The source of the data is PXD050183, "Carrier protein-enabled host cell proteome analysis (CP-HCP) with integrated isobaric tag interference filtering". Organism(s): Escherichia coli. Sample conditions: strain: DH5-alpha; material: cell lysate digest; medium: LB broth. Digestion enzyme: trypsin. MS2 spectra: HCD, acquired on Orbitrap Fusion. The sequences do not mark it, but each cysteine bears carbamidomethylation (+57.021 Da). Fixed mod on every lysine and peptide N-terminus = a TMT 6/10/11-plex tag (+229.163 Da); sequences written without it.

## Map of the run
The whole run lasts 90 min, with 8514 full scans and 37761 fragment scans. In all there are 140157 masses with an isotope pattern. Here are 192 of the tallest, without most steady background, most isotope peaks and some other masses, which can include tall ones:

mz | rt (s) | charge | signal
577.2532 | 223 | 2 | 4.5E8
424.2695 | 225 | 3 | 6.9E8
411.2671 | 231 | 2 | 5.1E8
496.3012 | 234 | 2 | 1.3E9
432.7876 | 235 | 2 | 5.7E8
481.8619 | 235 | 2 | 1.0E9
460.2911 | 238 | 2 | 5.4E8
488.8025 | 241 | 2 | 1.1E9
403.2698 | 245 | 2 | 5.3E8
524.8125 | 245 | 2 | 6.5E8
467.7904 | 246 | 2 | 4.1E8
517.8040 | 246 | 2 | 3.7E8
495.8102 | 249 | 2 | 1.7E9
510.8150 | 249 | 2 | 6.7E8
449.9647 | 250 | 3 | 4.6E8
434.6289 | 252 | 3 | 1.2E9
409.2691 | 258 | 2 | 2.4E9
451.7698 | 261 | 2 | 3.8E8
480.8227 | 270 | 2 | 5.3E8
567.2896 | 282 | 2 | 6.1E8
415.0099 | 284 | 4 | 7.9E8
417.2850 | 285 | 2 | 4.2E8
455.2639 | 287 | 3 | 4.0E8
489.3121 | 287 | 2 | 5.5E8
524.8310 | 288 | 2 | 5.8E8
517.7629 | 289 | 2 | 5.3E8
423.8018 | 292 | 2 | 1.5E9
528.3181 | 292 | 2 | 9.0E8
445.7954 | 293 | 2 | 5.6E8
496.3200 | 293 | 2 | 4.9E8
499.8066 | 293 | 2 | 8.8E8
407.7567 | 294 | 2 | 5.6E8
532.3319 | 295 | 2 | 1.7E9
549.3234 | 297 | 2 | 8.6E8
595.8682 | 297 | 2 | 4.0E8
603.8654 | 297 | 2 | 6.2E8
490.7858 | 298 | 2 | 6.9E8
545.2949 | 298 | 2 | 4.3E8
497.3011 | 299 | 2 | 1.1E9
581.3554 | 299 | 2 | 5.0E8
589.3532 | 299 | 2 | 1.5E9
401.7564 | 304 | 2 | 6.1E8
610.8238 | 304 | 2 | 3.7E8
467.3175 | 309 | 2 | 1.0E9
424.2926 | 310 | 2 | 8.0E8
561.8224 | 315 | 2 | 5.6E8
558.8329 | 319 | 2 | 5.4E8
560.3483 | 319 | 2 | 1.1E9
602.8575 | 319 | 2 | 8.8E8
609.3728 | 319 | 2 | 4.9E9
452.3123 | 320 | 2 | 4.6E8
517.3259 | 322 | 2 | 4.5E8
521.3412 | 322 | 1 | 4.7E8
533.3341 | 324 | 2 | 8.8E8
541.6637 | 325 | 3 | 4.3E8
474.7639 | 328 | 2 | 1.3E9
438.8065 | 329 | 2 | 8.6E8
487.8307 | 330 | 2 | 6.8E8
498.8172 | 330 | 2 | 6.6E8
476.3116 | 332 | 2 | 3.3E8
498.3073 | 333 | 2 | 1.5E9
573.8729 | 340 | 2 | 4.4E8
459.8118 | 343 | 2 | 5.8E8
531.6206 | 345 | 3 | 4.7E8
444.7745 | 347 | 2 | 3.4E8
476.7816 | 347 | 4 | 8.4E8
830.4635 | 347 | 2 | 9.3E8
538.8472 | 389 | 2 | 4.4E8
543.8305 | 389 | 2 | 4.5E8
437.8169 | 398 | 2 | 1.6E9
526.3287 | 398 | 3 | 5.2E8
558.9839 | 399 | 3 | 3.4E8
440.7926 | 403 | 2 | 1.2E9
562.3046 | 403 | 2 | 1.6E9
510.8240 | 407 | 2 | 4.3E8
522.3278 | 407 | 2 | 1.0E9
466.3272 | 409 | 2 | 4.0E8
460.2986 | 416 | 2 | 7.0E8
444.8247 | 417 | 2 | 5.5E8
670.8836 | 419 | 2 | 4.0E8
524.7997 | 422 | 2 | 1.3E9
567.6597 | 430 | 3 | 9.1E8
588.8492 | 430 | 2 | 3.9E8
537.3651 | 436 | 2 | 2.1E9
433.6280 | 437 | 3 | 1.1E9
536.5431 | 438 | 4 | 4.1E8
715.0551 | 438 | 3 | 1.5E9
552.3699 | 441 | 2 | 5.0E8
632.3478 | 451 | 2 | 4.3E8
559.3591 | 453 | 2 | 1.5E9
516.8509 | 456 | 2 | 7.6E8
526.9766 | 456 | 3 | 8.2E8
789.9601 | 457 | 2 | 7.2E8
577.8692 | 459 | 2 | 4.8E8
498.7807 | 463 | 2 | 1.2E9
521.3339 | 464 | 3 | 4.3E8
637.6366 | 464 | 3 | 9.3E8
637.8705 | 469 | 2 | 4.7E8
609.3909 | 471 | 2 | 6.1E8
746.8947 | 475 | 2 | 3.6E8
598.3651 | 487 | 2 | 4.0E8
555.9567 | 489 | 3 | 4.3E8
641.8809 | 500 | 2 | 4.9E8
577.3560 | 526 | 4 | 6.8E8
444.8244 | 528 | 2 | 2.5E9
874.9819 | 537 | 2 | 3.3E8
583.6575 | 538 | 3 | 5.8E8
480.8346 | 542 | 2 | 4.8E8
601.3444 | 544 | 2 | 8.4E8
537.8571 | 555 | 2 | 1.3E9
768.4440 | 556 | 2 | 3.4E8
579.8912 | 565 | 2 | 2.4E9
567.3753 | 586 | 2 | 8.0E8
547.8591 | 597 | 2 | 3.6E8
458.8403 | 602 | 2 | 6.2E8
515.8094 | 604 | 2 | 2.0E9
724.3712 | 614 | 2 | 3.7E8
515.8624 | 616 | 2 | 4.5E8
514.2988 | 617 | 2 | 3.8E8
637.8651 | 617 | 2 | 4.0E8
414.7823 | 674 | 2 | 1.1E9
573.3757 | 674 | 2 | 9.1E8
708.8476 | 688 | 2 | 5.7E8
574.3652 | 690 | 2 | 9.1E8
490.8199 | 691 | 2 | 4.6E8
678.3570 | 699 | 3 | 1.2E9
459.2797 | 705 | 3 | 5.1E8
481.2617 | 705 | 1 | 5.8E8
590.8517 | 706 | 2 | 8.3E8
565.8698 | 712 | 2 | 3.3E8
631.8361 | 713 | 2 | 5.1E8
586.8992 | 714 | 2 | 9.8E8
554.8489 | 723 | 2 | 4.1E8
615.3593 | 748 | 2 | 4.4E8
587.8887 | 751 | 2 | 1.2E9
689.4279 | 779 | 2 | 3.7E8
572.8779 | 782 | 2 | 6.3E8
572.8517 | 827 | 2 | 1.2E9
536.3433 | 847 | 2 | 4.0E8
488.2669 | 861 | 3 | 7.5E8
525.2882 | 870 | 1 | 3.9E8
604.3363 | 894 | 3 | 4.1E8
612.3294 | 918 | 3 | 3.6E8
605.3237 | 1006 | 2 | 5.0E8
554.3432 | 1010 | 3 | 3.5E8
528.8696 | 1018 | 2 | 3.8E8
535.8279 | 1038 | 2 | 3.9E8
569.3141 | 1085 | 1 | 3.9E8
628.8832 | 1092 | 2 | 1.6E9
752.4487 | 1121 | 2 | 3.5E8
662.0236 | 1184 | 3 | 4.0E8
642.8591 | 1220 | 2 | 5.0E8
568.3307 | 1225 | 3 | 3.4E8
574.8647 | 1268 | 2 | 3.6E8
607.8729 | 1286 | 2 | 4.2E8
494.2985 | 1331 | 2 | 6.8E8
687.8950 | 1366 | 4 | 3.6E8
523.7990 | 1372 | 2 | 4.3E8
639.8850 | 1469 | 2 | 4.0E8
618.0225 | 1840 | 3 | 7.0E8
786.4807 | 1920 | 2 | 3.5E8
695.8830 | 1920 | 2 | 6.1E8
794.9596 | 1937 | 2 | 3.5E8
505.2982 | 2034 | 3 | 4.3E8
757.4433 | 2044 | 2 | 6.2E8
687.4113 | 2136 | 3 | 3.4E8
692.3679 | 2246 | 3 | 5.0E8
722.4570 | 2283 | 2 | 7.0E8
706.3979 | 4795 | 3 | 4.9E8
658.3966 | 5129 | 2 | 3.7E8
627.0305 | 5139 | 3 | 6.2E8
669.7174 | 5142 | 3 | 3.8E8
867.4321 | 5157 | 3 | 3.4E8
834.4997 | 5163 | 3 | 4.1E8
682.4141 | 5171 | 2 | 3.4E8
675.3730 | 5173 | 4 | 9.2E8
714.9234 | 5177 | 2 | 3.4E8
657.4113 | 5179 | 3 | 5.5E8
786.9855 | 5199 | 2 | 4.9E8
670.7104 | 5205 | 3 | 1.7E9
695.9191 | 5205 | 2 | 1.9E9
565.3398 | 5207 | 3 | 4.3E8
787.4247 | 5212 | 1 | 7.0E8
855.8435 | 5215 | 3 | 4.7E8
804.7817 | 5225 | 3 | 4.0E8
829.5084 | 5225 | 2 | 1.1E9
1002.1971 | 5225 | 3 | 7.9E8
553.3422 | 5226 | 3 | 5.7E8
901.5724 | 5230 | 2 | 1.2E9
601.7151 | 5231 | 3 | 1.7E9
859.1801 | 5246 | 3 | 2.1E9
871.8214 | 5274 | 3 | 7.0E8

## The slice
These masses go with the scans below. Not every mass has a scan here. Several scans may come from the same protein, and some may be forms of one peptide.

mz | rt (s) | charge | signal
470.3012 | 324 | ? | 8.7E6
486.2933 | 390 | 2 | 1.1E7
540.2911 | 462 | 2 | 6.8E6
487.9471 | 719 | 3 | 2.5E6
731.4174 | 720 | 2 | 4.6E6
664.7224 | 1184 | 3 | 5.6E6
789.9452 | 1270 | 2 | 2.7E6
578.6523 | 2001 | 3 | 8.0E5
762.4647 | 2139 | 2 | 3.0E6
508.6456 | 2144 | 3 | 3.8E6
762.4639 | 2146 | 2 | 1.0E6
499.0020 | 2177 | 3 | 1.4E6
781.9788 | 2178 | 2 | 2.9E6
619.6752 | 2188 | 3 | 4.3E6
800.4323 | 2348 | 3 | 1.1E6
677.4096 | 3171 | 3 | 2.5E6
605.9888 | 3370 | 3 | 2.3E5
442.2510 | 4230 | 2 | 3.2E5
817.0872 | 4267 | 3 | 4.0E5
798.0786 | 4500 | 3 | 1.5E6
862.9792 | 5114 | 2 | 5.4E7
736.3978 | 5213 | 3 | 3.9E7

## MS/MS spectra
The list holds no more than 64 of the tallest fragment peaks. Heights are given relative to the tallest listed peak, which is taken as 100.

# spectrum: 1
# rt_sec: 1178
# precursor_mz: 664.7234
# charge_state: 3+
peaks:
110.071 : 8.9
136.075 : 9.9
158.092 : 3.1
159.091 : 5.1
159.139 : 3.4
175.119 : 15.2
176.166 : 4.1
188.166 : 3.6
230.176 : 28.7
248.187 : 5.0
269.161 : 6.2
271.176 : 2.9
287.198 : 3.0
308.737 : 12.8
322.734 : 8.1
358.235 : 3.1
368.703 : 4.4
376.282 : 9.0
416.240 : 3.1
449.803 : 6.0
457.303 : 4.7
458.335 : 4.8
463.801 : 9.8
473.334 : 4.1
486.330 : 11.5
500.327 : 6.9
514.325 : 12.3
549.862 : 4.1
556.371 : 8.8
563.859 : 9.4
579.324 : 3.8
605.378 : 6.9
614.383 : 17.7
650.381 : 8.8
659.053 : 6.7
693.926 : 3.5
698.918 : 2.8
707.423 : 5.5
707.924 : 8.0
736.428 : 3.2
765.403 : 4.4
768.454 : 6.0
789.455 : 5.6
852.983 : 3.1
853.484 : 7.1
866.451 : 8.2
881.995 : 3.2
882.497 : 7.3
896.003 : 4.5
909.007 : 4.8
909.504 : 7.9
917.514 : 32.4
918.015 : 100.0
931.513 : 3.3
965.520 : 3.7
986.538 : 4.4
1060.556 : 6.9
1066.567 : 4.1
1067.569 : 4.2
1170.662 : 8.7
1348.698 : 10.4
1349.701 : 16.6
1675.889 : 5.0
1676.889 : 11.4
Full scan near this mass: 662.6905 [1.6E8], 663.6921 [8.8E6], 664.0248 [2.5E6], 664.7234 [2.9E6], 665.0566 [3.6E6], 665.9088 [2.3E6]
Suggested sequence: GKPGQTVTWYQLR, 99%
Source protein: Uncharacterized protein YaiA (yaiA, P0AAN7)
Fragment assignments: Y immonium at 136.075 | y(1)-NH3 at 158.092 | W immonium at 159.091 | y(1) at 175.119 | y(2)-NH3 at 271.176 | b(2)++ at 322.734 | b(5)++ at 463.801 | b(6)++ at 514.325 | b(7)++ at 563.859 | y(4) at 579.324 | b(8)-H2O++ at 605.378 | b(8)++ at 614.383 | parent-NH3+++ at 659.053 | b(9)++ at 707.423 | b(9)++ iso1 at 707.924 | y(5) at 765.403 | b(11)++ at 852.983 | y(12)++ at 853.484 | y(6) at 866.451 | b(12)++ at 909.504 | y(7) at 965.520 | y(8) at 1066.567 | y(8) iso1 at 1067.569 | y(11) at 1348.698 | y(11) iso1 at 1349.701

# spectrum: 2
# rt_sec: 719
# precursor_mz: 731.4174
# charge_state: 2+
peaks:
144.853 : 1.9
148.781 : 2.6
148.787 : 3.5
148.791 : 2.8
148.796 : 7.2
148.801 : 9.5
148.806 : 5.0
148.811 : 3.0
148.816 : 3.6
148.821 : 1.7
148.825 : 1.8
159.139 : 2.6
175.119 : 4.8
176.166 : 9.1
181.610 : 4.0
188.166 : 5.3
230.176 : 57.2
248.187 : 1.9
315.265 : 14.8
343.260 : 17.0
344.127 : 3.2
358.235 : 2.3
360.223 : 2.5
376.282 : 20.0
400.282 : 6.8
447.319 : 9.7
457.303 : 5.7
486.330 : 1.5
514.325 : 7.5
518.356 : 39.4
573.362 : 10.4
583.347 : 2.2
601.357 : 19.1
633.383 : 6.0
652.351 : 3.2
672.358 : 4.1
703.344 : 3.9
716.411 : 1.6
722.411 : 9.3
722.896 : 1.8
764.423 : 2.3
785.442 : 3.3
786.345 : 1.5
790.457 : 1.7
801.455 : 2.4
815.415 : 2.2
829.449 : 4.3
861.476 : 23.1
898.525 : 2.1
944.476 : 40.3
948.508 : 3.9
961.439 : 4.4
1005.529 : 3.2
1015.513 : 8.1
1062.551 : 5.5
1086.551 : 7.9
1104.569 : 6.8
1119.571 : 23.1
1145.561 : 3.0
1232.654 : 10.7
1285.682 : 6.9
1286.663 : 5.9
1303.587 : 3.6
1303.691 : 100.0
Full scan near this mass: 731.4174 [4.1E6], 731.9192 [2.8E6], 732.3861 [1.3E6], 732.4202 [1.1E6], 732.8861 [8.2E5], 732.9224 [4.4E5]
Suggested sequence: QGQEIIAGNFR, 90%
Source protein: Glutamine transport system permease protein GlnP (glnP, P0AEQ8)
Fragment assignments: y(1) at 175.119 | b(1) at 358.235 | b(4) at 672.358 | parent-H2O++ at 722.411 | parent-NH3++ at 722.896 | b(5) at 785.442 | y(7) at 790.457 | b(6) at 898.525 | y(10)-H2O at 1086.551 | y(10) at 1104.569

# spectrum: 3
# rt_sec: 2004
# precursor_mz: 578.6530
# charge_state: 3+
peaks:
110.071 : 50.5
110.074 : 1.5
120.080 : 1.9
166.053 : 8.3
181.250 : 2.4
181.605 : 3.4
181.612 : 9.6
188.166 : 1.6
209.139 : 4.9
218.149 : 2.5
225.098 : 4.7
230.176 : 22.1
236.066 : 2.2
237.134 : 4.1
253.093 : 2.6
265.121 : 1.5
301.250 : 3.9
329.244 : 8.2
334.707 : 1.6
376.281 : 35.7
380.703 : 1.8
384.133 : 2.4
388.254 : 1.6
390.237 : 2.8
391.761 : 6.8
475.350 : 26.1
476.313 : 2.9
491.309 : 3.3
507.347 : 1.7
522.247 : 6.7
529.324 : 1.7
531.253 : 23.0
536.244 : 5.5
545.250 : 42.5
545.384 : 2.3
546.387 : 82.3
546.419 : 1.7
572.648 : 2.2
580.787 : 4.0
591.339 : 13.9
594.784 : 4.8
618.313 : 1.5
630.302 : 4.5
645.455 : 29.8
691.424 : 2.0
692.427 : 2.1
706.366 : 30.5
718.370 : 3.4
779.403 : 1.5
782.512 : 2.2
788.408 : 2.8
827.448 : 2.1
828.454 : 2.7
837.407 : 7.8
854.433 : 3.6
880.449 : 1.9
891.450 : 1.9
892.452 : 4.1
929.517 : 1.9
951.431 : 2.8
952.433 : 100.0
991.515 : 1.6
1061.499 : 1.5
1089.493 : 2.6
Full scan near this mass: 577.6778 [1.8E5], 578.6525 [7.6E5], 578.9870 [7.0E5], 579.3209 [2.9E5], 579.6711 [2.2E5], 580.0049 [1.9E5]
Suggested sequence: VFDDMDHVAVK, 99%
Source protein: 4-deoxy-L-threo-5-hexosulose-uronate ketol-isomerase (kduI, Q46938)
Fragment assignments: H immonium at 110.071 | F immonium at 120.080 | int HV-CO at 209.139 | int DH-CO at 225.098 | int HV at 237.134 | int DH at 253.093 | a(1) at 301.250 | b(1) at 329.244 | y(1) at 376.281 | y(5)++ at 391.761 | y(2) at 475.350 | b(2) at 476.313 | b(7)-H2O++ at 536.244 | b(7)++ at 545.250 | y(3) at 546.387 | parent-H2O+++ at 572.648 | b(3) at 591.339 | b(8)++ at 594.784 | b(9)++ at 630.302 | y(4) at 645.455 | b(4) at 706.366 | y(5) at 782.512 | b(5) at 837.407 | b(6) at 952.433 | a(7) at 1061.499 | b(7) at 1089.493

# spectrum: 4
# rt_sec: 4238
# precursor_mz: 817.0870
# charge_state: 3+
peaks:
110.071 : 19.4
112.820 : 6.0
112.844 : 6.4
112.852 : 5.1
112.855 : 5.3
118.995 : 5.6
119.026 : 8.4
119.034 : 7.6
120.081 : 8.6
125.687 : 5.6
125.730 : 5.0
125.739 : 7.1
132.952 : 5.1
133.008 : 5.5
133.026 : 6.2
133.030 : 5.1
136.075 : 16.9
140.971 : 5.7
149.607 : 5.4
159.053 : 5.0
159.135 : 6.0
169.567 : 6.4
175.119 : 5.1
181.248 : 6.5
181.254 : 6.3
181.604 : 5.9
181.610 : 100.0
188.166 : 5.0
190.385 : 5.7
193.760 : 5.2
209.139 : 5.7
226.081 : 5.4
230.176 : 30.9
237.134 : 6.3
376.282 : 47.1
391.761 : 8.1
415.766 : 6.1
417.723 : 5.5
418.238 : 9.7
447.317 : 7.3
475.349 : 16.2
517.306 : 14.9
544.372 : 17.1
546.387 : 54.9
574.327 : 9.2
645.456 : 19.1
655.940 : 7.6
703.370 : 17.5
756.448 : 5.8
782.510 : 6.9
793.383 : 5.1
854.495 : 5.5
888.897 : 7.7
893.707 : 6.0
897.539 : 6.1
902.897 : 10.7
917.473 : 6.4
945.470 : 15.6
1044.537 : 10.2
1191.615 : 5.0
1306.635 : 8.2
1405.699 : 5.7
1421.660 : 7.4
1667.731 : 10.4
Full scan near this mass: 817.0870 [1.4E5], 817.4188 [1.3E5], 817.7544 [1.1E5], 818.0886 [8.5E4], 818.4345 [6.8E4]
Against scan 3, the neutral mass is about 715.30 Da heavier. Recurring here: that scan's y(1), y(2), y(3), y(4), y(5) and y(5)++. Shifted by that mass: scan 3's b(1) to 1044.537 (b(8) here), b(2) to 1191.615 (b(9) here), b(3) to 1306.635 (b(10) here), b(4) to 1421.660 (b(11) here), b(6) to 1667.731 (b(13) here).
Suggested sequence: GMVGENQVFDDMDHVAVK, 99%
Source protein: 4-deoxy-L-threo-5-hexosulose-uronate ketol-isomerase (kduI, Q46938)
Fragment assignments: H immonium at 110.071 | F immonium at 120.081 | y(1) at 376.282 | y(5)++ at 391.761 | b(2) at 418.238 | y(2) at 475.349 | b(3) at 517.306 | y(3) at 546.387 | b(4) at 574.327 | y(4) at 645.456 | b(5) at 703.370 | y(5) at 782.510 | y(6) at 897.539 | b(14)++ at 902.897 | a(7) at 917.473 | b(7) at 945.470 | b(8) at 1044.537 | b(9) at 1191.615 | b(10) at 1306.635 | y(10) at 1405.699 | b(11) at 1421.660 | b(13) at 1667.731

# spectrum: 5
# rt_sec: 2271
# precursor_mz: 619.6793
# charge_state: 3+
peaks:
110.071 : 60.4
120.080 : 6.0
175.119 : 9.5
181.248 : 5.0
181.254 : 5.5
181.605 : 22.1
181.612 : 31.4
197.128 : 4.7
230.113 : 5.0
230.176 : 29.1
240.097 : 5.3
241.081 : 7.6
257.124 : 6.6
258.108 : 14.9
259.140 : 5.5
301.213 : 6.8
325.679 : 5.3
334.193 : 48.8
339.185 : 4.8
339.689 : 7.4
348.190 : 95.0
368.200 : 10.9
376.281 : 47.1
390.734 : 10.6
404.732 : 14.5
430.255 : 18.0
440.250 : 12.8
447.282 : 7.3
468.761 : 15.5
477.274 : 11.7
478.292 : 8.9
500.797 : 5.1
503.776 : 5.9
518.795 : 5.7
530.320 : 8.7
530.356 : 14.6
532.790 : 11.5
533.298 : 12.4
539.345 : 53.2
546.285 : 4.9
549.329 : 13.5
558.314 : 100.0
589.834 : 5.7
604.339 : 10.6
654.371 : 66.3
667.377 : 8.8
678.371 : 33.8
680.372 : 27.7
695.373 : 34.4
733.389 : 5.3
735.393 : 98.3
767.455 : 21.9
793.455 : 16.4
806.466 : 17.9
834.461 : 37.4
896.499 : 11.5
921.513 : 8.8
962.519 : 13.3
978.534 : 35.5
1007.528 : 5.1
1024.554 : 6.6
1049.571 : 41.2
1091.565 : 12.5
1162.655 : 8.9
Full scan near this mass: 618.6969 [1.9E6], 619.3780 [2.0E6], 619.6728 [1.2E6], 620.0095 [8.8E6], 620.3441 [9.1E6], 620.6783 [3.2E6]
Suggested sequence: AEQHLAGQIFSGLTR, 99%
Source protein: Uncharacterized protein YbaE (ybaE, P46890)
Fragment assignments: H immonium at 110.071 | F immonium at 120.080 | y(1) at 175.119 | int EQ-CO at 230.113 | int EQ-H2O at 240.097 | int AGQ at 257.124 | int EQ at 258.108 | y(2)-NH3 at 259.140 | b(1) at 301.213 | b(4)-H2O++ at 339.185 | b(4)++ at 348.190 | b(5)++ at 404.732 | b(2) at 430.255 | b(6)++ at 440.250 | b(7)++ at 468.761 | a(3) at 530.320 | b(8)++ at 532.790 | y(5) at 533.298 | b(3) at 558.314 | a(4) at 667.377 | y(6) at 680.372 | b(4) at 695.373 | y(7) at 793.455 | y(8) at 921.513 | y(9) at 978.534 | y(10) at 1049.571 | y(11) at 1162.655
Apparently also in the isolation window: FTAEGVQEIDYK, 3+, precursor 620.01. Ions: y(2) at 539.345 | b(3) at 549.329 | y(3) at 654.371 | b(4) at 678.371 | b(5) at 735.393 | y(4) at 767.455 | b(6) at 834.461 | y(5) at 896.499 | b(7) at 962.519 | y(6) at 1024.554 | b(8) at 1091.565

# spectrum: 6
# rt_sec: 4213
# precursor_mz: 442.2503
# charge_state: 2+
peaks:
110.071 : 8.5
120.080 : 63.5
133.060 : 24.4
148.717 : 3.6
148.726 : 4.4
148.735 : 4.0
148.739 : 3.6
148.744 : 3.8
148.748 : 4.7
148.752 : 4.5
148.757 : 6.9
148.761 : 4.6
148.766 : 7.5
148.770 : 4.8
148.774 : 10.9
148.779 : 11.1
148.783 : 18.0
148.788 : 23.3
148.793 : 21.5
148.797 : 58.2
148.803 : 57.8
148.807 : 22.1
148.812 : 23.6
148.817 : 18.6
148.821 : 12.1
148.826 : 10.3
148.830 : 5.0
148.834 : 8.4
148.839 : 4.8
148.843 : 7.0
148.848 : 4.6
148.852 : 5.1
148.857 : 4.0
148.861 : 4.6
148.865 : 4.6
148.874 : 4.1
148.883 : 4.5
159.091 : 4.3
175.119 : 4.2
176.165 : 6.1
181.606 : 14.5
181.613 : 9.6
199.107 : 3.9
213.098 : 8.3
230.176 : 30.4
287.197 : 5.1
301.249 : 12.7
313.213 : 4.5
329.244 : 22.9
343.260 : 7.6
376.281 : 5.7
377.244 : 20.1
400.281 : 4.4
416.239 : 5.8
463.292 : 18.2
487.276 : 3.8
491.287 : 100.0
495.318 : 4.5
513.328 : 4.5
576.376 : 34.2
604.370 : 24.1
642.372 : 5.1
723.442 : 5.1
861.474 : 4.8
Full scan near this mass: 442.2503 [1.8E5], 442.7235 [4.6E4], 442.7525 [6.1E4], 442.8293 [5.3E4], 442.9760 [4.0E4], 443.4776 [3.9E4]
Suggested sequence: unidentified

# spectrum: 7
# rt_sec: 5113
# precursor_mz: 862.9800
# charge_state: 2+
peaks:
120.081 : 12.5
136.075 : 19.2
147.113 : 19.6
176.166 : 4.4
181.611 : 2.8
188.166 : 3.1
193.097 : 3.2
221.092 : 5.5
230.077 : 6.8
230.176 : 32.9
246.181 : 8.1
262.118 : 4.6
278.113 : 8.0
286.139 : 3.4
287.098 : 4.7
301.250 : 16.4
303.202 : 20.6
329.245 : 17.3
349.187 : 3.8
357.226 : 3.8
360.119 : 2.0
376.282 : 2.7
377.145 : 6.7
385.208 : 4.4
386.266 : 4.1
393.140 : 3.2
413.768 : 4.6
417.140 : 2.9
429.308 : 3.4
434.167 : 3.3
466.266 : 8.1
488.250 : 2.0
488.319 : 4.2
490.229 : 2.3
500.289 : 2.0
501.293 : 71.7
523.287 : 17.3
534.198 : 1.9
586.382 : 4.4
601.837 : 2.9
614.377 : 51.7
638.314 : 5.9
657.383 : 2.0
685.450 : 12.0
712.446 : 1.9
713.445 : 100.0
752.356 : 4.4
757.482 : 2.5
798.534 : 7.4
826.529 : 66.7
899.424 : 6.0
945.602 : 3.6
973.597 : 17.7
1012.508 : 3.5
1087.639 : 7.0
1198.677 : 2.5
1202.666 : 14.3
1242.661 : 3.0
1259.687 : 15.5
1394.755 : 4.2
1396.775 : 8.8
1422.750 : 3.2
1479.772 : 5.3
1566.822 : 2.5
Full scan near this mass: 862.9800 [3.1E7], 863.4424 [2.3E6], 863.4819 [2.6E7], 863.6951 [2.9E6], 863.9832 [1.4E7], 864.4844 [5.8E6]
Suggested sequence: unknown

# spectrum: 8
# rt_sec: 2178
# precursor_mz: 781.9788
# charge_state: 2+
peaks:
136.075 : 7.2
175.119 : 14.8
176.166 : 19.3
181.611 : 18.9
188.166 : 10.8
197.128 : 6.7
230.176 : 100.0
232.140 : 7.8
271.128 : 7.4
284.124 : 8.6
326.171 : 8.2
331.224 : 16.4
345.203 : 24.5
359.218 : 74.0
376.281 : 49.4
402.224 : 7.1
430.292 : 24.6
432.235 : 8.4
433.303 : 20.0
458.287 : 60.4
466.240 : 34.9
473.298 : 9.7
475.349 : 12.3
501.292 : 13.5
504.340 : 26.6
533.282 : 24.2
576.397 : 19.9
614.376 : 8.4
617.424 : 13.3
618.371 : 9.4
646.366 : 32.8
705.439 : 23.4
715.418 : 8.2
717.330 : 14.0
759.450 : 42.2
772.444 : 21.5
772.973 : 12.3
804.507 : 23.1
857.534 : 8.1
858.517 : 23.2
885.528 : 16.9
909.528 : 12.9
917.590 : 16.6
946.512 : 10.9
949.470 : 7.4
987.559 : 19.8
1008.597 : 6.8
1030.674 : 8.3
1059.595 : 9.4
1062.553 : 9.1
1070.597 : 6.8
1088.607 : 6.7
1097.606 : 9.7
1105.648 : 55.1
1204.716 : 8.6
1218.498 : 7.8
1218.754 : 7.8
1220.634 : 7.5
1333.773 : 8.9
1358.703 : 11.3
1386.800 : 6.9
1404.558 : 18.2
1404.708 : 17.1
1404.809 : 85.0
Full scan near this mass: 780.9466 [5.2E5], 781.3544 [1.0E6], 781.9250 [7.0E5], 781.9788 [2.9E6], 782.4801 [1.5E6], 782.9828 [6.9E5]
Suggested sequence: DSTLLVETVK, 99%
Source protein: Protein/nucleic acid deglycase 3 (yajL, Q46948)
Fragment assignments: b(1) at 345.203 | y(1) at 376.281 | b(2) at 432.235 | y(2) at 475.349 | b(3) at 533.282 | y(3) at 576.397 | a(4) at 618.371 | b(4) at 646.366 | y(4) at 705.439 | b(5) at 759.450 | parent-H2O++ at 772.973 | y(5) at 804.507 | b(6) at 858.517 | y(6) at 917.590 | b(7) at 987.559 | y(7) at 1030.674 | b(8)-H2O at 1070.597 | b(8) at 1088.607 | y(9) at 1218.754

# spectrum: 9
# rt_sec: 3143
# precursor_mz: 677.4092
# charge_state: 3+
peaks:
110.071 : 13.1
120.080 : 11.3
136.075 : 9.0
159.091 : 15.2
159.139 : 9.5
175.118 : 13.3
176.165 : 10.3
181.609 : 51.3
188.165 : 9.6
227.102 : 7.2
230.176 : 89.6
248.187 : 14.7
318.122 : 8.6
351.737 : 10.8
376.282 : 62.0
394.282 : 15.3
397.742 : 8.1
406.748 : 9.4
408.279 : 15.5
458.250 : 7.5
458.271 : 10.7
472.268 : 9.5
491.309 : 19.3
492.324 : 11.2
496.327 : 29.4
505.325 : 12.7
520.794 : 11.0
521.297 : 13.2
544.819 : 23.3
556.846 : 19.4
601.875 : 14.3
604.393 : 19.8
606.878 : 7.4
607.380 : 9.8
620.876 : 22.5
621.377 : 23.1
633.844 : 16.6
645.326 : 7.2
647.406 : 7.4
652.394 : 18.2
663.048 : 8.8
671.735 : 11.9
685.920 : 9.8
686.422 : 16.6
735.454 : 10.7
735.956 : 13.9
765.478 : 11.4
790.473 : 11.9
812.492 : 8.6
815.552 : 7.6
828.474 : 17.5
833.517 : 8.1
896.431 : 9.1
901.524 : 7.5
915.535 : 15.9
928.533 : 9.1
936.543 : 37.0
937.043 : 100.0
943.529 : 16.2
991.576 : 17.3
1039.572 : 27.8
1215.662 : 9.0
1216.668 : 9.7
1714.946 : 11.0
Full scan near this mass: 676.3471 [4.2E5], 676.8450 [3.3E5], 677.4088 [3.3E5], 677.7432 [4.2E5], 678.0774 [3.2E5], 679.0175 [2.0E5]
Suggested sequence: DKIPAEQWLDK, 99%
Source protein: Protein/nucleic acid deglycase 3 (yajL, Q46948)
Fragment assignments: W immonium at 159.091 | b(2)++ at 351.737 | y(1) at 376.282 | b(3)++ at 408.279 | y(2) at 491.309 | b(5)++ at 492.324 | b(6)++ at 556.846 | y(3) at 604.393 | b(7)++ at 620.876 | b(7)++ iso1 at 621.377 | parent-NH3+++ at 671.735 | y(4) at 790.473 | b(3) at 815.552 | y(8) at 1215.662 | y(8) iso1 at 1216.668

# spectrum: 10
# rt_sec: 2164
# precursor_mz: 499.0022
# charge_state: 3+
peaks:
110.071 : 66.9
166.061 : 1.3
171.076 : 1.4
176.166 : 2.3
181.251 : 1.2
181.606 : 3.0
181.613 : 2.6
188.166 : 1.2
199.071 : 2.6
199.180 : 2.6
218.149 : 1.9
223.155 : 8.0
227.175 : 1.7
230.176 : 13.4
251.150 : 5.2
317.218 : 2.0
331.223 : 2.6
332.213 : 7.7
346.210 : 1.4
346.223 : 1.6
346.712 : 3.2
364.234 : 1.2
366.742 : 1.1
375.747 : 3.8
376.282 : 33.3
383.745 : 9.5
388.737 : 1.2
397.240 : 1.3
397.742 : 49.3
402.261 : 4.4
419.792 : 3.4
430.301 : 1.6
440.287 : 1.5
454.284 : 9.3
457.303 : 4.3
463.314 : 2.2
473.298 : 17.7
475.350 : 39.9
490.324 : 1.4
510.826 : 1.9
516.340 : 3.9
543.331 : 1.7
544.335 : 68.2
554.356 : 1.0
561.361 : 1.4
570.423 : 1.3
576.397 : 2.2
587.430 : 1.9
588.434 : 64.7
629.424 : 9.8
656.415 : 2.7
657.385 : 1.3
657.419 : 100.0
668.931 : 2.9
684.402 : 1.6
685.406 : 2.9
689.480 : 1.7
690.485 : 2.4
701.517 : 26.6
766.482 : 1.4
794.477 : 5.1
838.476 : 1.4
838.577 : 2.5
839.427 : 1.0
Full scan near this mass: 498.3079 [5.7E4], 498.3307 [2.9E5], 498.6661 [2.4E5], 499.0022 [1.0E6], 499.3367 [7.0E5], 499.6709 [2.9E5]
Suggested sequence: TAAALHILVK, 99%
Source protein: Peptidyl-prolyl cis-trans isomerase C (ppiC, P0A9L7)
Fragment assignments: H immonium at 110.071 | int LH-CO at 223.155 | int LH at 251.150 | b(1) at 331.223 | int LHI at 364.234 | y(1) at 376.282 | b(6)-H2O++ at 388.737 | b(6)++ at 397.742 | b(2) at 402.261 | y(5)++ at 419.792 | b(7)++ at 454.284 | b(3) at 473.298 | y(2) at 475.350 | b(8)++ at 510.826 | a(4) at 516.340 | b(4) at 544.335 | y(3)-H2O at 570.423 | y(3) at 588.434 | a(5) at 629.424 | b(5) at 657.419 | y(4) at 701.517 | a(6) at 766.482 | b(6) at 794.477 | y(5) at 838.577

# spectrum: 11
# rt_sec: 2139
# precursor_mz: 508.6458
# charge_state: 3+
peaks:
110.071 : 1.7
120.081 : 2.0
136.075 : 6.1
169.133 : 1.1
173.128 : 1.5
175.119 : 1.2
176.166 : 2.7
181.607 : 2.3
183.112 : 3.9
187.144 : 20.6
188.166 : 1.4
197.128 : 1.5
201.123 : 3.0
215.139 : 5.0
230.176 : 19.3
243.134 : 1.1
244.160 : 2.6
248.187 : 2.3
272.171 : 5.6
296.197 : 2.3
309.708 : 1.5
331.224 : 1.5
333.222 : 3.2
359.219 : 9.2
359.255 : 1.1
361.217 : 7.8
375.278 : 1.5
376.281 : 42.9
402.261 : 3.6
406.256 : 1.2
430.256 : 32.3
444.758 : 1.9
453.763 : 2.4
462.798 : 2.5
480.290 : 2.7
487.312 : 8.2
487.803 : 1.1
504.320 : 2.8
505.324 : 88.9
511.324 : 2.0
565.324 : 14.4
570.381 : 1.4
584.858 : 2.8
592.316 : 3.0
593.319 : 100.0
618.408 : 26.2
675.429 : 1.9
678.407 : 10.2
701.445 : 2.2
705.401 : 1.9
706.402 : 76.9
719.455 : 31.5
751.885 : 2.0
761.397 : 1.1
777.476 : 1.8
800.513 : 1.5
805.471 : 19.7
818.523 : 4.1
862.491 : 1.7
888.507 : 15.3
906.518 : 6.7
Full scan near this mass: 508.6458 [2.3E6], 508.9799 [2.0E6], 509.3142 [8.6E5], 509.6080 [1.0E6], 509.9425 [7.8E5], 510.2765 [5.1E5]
Suggested sequence: EAYIVTIEK, 99%
Source protein: Uncharacterized protein YaiA (yaiA, P0AAN7)
Fragment assignments: Y immonium at 136.075 | int VT-CO at 173.128 | int VT-H2O at 183.112 | int TI-CO at 187.144 | int TI-H2O at 197.128 | int VT at 201.123 | int TI at 215.139 | int IE at 243.134 | y(2)-H2O++ at 244.160 | y(3)++ at 309.708 | a(1) at 331.224 | b(1) at 359.219 | y(1)-NH3 at 359.255 | y(1) at 376.281 | a(2) at 402.261 | b(2) at 430.256 | y(2)-H2O at 487.312 | y(2) at 505.324 | a(3) at 565.324 | b(3) at 593.319 | y(3) at 618.408 | a(4) at 678.407 | y(4)-H2O at 701.445 | b(4) at 706.402 | y(4) at 719.455 | a(5) at 777.476 | y(5)-H2O at 800.513 | b(5) at 805.471 | y(5) at 818.523 | b(6)-H2O at 888.507 | b(6) at 906.518

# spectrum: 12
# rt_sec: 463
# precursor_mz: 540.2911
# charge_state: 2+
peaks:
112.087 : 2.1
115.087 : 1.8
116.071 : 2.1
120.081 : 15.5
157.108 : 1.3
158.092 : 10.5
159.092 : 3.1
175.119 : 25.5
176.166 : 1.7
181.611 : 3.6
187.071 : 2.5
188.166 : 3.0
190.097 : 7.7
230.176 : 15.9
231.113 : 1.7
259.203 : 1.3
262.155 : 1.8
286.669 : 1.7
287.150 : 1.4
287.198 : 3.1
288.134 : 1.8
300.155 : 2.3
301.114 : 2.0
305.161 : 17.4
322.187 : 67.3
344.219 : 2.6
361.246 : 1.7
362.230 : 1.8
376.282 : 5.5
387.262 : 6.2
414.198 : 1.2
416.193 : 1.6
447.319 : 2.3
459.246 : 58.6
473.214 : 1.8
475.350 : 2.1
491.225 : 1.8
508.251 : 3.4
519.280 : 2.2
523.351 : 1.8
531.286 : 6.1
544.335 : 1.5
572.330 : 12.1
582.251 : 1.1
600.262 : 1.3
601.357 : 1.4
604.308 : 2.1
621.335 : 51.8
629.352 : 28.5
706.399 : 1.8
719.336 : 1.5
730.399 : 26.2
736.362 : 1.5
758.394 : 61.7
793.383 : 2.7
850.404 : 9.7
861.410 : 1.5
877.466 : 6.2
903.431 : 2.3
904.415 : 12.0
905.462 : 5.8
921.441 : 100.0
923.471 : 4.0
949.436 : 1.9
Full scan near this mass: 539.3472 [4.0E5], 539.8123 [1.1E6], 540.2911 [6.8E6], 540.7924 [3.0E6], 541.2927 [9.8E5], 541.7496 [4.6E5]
Suggested sequence: GGDLGEFR, 99%
Source protein: Peptidyl-prolyl cis-trans isomerase C (ppiC, P0A9L7)
Fragment assignments: R-NH3 immonium at 112.087 | F immonium at 120.081 | y(1)-H2O at 157.108 | y(1)-NH3 at 158.092 | y(1) at 175.119 | int GE at 187.071 | int LGE at 300.155 | y(2)-NH3 at 305.161 | y(2) at 322.187 | b(2) at 344.219 | b(3) at 459.246 | y(4)-NH3 at 491.225 | y(4) at 508.251 | parent-H2O++ at 531.286 | b(4) at 572.330 | a(5) at 601.357 | y(5)-NH3 at 604.308 | y(5) at 621.335 | b(5) at 629.352 | y(6)-NH3 at 719.336 | a(6) at 730.399 | y(6) at 736.362 | b(6) at 758.394 | y(7) at 793.383 | a(7) at 877.466 | b(7) at 905.462

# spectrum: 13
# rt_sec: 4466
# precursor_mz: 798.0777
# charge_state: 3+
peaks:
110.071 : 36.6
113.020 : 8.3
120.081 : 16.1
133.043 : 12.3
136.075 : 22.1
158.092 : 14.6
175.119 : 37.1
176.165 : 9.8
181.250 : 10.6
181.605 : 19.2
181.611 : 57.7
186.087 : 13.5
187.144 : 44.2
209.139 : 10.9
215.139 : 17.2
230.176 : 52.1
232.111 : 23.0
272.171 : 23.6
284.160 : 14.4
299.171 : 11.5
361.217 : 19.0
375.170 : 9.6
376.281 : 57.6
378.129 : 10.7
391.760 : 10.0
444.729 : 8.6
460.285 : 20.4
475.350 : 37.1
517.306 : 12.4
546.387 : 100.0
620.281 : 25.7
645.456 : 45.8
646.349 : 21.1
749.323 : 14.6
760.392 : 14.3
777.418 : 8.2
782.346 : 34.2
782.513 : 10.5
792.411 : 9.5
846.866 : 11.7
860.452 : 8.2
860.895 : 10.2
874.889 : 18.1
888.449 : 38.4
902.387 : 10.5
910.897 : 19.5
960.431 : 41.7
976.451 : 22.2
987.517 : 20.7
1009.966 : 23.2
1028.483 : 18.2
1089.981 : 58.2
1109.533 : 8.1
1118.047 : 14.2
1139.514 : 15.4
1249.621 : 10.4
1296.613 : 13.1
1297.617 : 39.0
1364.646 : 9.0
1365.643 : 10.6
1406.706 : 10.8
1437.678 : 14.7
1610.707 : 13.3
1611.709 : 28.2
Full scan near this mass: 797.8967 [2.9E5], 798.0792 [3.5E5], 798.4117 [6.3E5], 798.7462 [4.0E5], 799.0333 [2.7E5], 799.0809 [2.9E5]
Relative to scan 4, this peptide measures about 57.03 Da lighter. Recurring here: scan 4's y(1), y(2), y(3), y(4), y(5) and y(5)++. Shifted by that mass: that scan's b(2) to 361.217 (b(1) here), b(3) to 460.285 (b(2) here), b(4) to 517.306 (b(3) here), b(5) to 646.349 (b(4) here), b(7) to 888.449 (b(6) here).
Suggested sequence: MVGENQVFDDMDHVAVK, 99%
Source protein: 4-deoxy-L-threo-5-hexosulose-uronate ketol-isomerase (kduI, Q46938)
Fragment assignments: H immonium at 110.071 | F immonium at 120.081 | b(1) at 361.217 | y(1) at 376.281 | y(5)++ at 391.760 | b(2) at 460.285 | y(2) at 475.350 | b(3) at 517.306 | y(3) at 546.387 | y(4) at 645.456 | b(4) at 646.349 | b(5) at 760.392 | y(5) at 782.513 | parent-NH3+++ at 792.411 | a(6) at 860.452 | b(6) at 888.449 | b(7) at 987.517 | b(9) at 1249.621 | b(10) at 1364.646 | b(10) iso1 at 1365.643 | b(12) at 1610.707

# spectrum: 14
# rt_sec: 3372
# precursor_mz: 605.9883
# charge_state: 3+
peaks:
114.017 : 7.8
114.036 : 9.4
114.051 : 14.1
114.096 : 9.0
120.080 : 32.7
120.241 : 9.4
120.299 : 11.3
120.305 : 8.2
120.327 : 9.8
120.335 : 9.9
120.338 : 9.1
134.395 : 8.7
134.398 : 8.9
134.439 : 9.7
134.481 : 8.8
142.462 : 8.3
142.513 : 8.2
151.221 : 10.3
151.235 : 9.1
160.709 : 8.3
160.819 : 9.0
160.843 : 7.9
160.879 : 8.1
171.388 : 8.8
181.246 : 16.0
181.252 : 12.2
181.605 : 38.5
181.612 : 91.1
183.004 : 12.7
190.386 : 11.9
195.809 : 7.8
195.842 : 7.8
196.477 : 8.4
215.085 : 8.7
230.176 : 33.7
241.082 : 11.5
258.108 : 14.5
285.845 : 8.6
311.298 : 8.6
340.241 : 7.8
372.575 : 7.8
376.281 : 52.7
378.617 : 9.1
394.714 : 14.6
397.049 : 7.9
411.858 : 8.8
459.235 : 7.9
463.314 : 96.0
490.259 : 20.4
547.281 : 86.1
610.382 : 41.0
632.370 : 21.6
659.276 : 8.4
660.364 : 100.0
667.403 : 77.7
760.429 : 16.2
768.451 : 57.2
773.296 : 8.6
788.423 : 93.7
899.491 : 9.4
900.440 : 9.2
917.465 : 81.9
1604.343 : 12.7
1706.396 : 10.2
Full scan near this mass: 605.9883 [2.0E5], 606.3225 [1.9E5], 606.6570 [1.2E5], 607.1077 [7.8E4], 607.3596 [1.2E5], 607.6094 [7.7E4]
Suggested sequence: EMGLQEMTGFSK, 99%
Source protein: Uncharacterized protein YibL (yibL, P0ADL0)
Fragment assignments: F immonium at 120.080 | y(1) at 376.281 | y(2) at 463.314 | b(2) at 490.259 | b(3) at 547.281 | y(3) at 610.382 | a(4) at 632.370 | b(4) at 660.364 | y(4) at 667.403 | a(5) at 760.429 | y(5) at 768.451 | b(5) at 788.423 | y(6) at 899.491 | b(6)-NH3 at 900.440 | b(6) at 917.465

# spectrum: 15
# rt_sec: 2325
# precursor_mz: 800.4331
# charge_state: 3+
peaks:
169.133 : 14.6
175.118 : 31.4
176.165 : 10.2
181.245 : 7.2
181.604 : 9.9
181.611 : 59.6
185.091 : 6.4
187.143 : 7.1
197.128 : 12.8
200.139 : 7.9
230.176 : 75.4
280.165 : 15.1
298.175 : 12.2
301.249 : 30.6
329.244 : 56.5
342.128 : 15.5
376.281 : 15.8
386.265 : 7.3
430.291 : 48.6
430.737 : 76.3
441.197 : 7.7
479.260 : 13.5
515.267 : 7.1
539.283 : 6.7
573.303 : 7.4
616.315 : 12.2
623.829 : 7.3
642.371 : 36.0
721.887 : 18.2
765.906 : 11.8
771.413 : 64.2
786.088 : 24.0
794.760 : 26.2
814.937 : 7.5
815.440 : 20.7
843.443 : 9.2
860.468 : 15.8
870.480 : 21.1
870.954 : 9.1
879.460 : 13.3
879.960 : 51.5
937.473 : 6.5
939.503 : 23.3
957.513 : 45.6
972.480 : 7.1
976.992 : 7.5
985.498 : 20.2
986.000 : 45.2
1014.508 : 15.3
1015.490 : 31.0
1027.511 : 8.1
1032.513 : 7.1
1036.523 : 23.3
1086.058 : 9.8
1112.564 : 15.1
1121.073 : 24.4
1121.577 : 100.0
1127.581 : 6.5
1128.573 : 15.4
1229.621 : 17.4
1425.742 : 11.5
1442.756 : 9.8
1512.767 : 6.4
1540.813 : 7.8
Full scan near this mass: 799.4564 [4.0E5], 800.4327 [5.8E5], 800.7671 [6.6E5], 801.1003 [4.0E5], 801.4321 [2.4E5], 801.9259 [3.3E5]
Suggested sequence: VTPDEVSPVTLGDNLTSNRR, 99%
Source protein: 4-deoxy-L-threo-5-hexosulose-uronate ketol-isomerase (kduI, Q46938)
Fragment assignments: int PV-CO at 169.133 | y(1) at 175.118 | int SP at 185.091 | int PV at 197.128 | int PVT-H2O at 280.165 | int PVT at 298.175 | a(1) at 301.249 | b(1) at 329.244 | int PDE at 342.128 | b(2) at 430.291 | y(7)++ at 430.737 | int PDEV at 441.197 | y(4)-NH3 at 515.267 | y(10)++ at 573.303 | y(5)-NH3 at 616.315 | y(11)++ at 623.829 | b(4) at 642.371 | y(13)++ at 721.887 | b(5) at 771.413 | parent-NH3+++ at 794.760 | y(15)++ at 814.937 | y(7)-NH3 at 843.443 | y(7) at 860.468 | b(6) at 870.480 | y(16)-NH3++ at 870.954 | y(16)++ at 879.460 | b(7)-H2O at 939.503 | b(7) at 957.513 | y(18)-NH3++ at 976.992 | y(18)++ at 985.498 | y(18)++ iso1 at 986.000 | y(9)-H2O at 1014.508 | y(9)-NH3 at 1015.490 | y(19)-NH3++ at 1027.511 | y(9) at 1032.513 | y(10)-H2O at 1127.581 | y(10)-NH3 at 1128.573 | y(11)-NH3 at 1229.621 | y(13)-NH3 at 1425.742 | y(13) at 1442.756 | y(14)-NH3 at 1512.767

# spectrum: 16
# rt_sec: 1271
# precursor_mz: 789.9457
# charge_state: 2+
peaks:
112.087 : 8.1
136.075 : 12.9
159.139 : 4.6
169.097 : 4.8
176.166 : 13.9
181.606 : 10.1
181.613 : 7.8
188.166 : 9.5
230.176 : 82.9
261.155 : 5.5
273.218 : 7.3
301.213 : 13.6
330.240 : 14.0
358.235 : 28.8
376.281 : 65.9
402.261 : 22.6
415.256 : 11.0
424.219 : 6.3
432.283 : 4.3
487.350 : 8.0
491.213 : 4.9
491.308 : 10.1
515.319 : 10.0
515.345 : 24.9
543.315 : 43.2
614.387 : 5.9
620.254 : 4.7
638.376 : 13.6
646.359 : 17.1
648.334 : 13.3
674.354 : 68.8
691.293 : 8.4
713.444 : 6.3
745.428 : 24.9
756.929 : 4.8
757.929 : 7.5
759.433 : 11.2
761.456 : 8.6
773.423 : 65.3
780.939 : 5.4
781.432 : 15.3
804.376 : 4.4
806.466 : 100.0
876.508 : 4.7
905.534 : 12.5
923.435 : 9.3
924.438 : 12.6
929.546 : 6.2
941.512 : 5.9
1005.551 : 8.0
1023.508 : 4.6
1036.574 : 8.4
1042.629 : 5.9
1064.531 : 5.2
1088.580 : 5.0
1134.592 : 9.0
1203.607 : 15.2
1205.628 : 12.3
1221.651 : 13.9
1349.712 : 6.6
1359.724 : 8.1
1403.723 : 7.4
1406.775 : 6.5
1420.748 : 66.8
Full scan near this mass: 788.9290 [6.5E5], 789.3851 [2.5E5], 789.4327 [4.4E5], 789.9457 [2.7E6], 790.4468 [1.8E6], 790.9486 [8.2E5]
Suggested sequence: QGQMVPAFDK, 99%
Source protein: Peptidyl-prolyl cis-trans isomerase C (ppiC, P0A9L7)
Fragment assignments: int PA at 169.097 | a(1) at 330.240 | b(1) at 358.235 | y(1) at 376.281 | b(2) at 415.256 | y(2) at 491.308 | a(3) at 515.319 | b(3) at 543.315 | y(3) at 638.376 | a(4) at 646.359 | b(4) at 674.354 | a(5) at 745.428 | b(5) at 773.423 | parent-H2O++ at 780.939 | parent-NH3++ at 781.432 | y(5) at 806.466 | y(6) at 905.534 | b(7) at 941.512 | y(7) at 1036.574 | b(8) at 1088.580 | b(9) at 1203.607 | y(9) at 1221.651

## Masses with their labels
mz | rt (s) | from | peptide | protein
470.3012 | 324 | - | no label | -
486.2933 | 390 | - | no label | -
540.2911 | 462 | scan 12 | GGDLGEFR | ppiC
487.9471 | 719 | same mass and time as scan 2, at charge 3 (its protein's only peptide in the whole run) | QGQEIIAGNFR | glnP (rests on one peptide)
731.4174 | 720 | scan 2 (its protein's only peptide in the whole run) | QGQEIIAGNFR | glnP (rests on one peptide)
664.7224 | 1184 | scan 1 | GKPGQTVTWYQLR | yaiA
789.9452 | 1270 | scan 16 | QGQMVPAFDK | ppiC
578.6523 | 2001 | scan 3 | VFDDMDHVAVK | kduI
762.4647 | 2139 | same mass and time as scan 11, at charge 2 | EAYIVTIEK | yaiA
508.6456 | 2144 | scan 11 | EAYIVTIEK | yaiA
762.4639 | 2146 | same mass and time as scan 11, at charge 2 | EAYIVTIEK | yaiA
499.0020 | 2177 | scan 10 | TAAALHILVK | ppiC
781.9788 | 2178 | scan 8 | DSTLLVETVK | yajL
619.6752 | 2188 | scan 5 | AEQHLAGQIFSGLTR | ybaE
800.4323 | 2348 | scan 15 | VTPDEVSPVTLGDNLTSNRR | kduI
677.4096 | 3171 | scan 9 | DKIPAEQWLDK | yajL
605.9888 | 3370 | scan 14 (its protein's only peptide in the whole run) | EMGLQEMTGFSK | yibL (rests on one peptide)
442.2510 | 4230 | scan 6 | no label | -
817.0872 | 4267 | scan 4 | GMVGENQVFDDMDHVAVK | kduI
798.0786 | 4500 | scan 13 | MVGENQVFDDMDHVAVK | kduI
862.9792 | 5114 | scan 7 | no label | -
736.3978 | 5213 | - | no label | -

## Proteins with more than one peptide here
- Scans 1 and 11: 2 peptides of Uncharacterized protein YaiA (yaiA, P0AAN7). These scans cover residues 10-31 of its 63 residues.
- Scans 3, 4, 13 and 15: 4 peptides of 4-deoxy-L-threo-5-hexosulose-uronate ketol-isomerase (kduI, Q46938). These scans cover residues 142-161 and 258-275 of its 278 residues.
- Scans 8 and 9: 2 peptides of Protein/nucleic acid deglycase 3 (yajL, Q46948). These scans cover residues 84-93 and 132-142 of its 196 residues.
- Scans 10, 12 and 16: 3 peptides of Peptidyl-prolyl cis-trans isomerase C (ppiC, P0A9L7). These scans cover residues 4-13 and 47-64 of its 93 residues.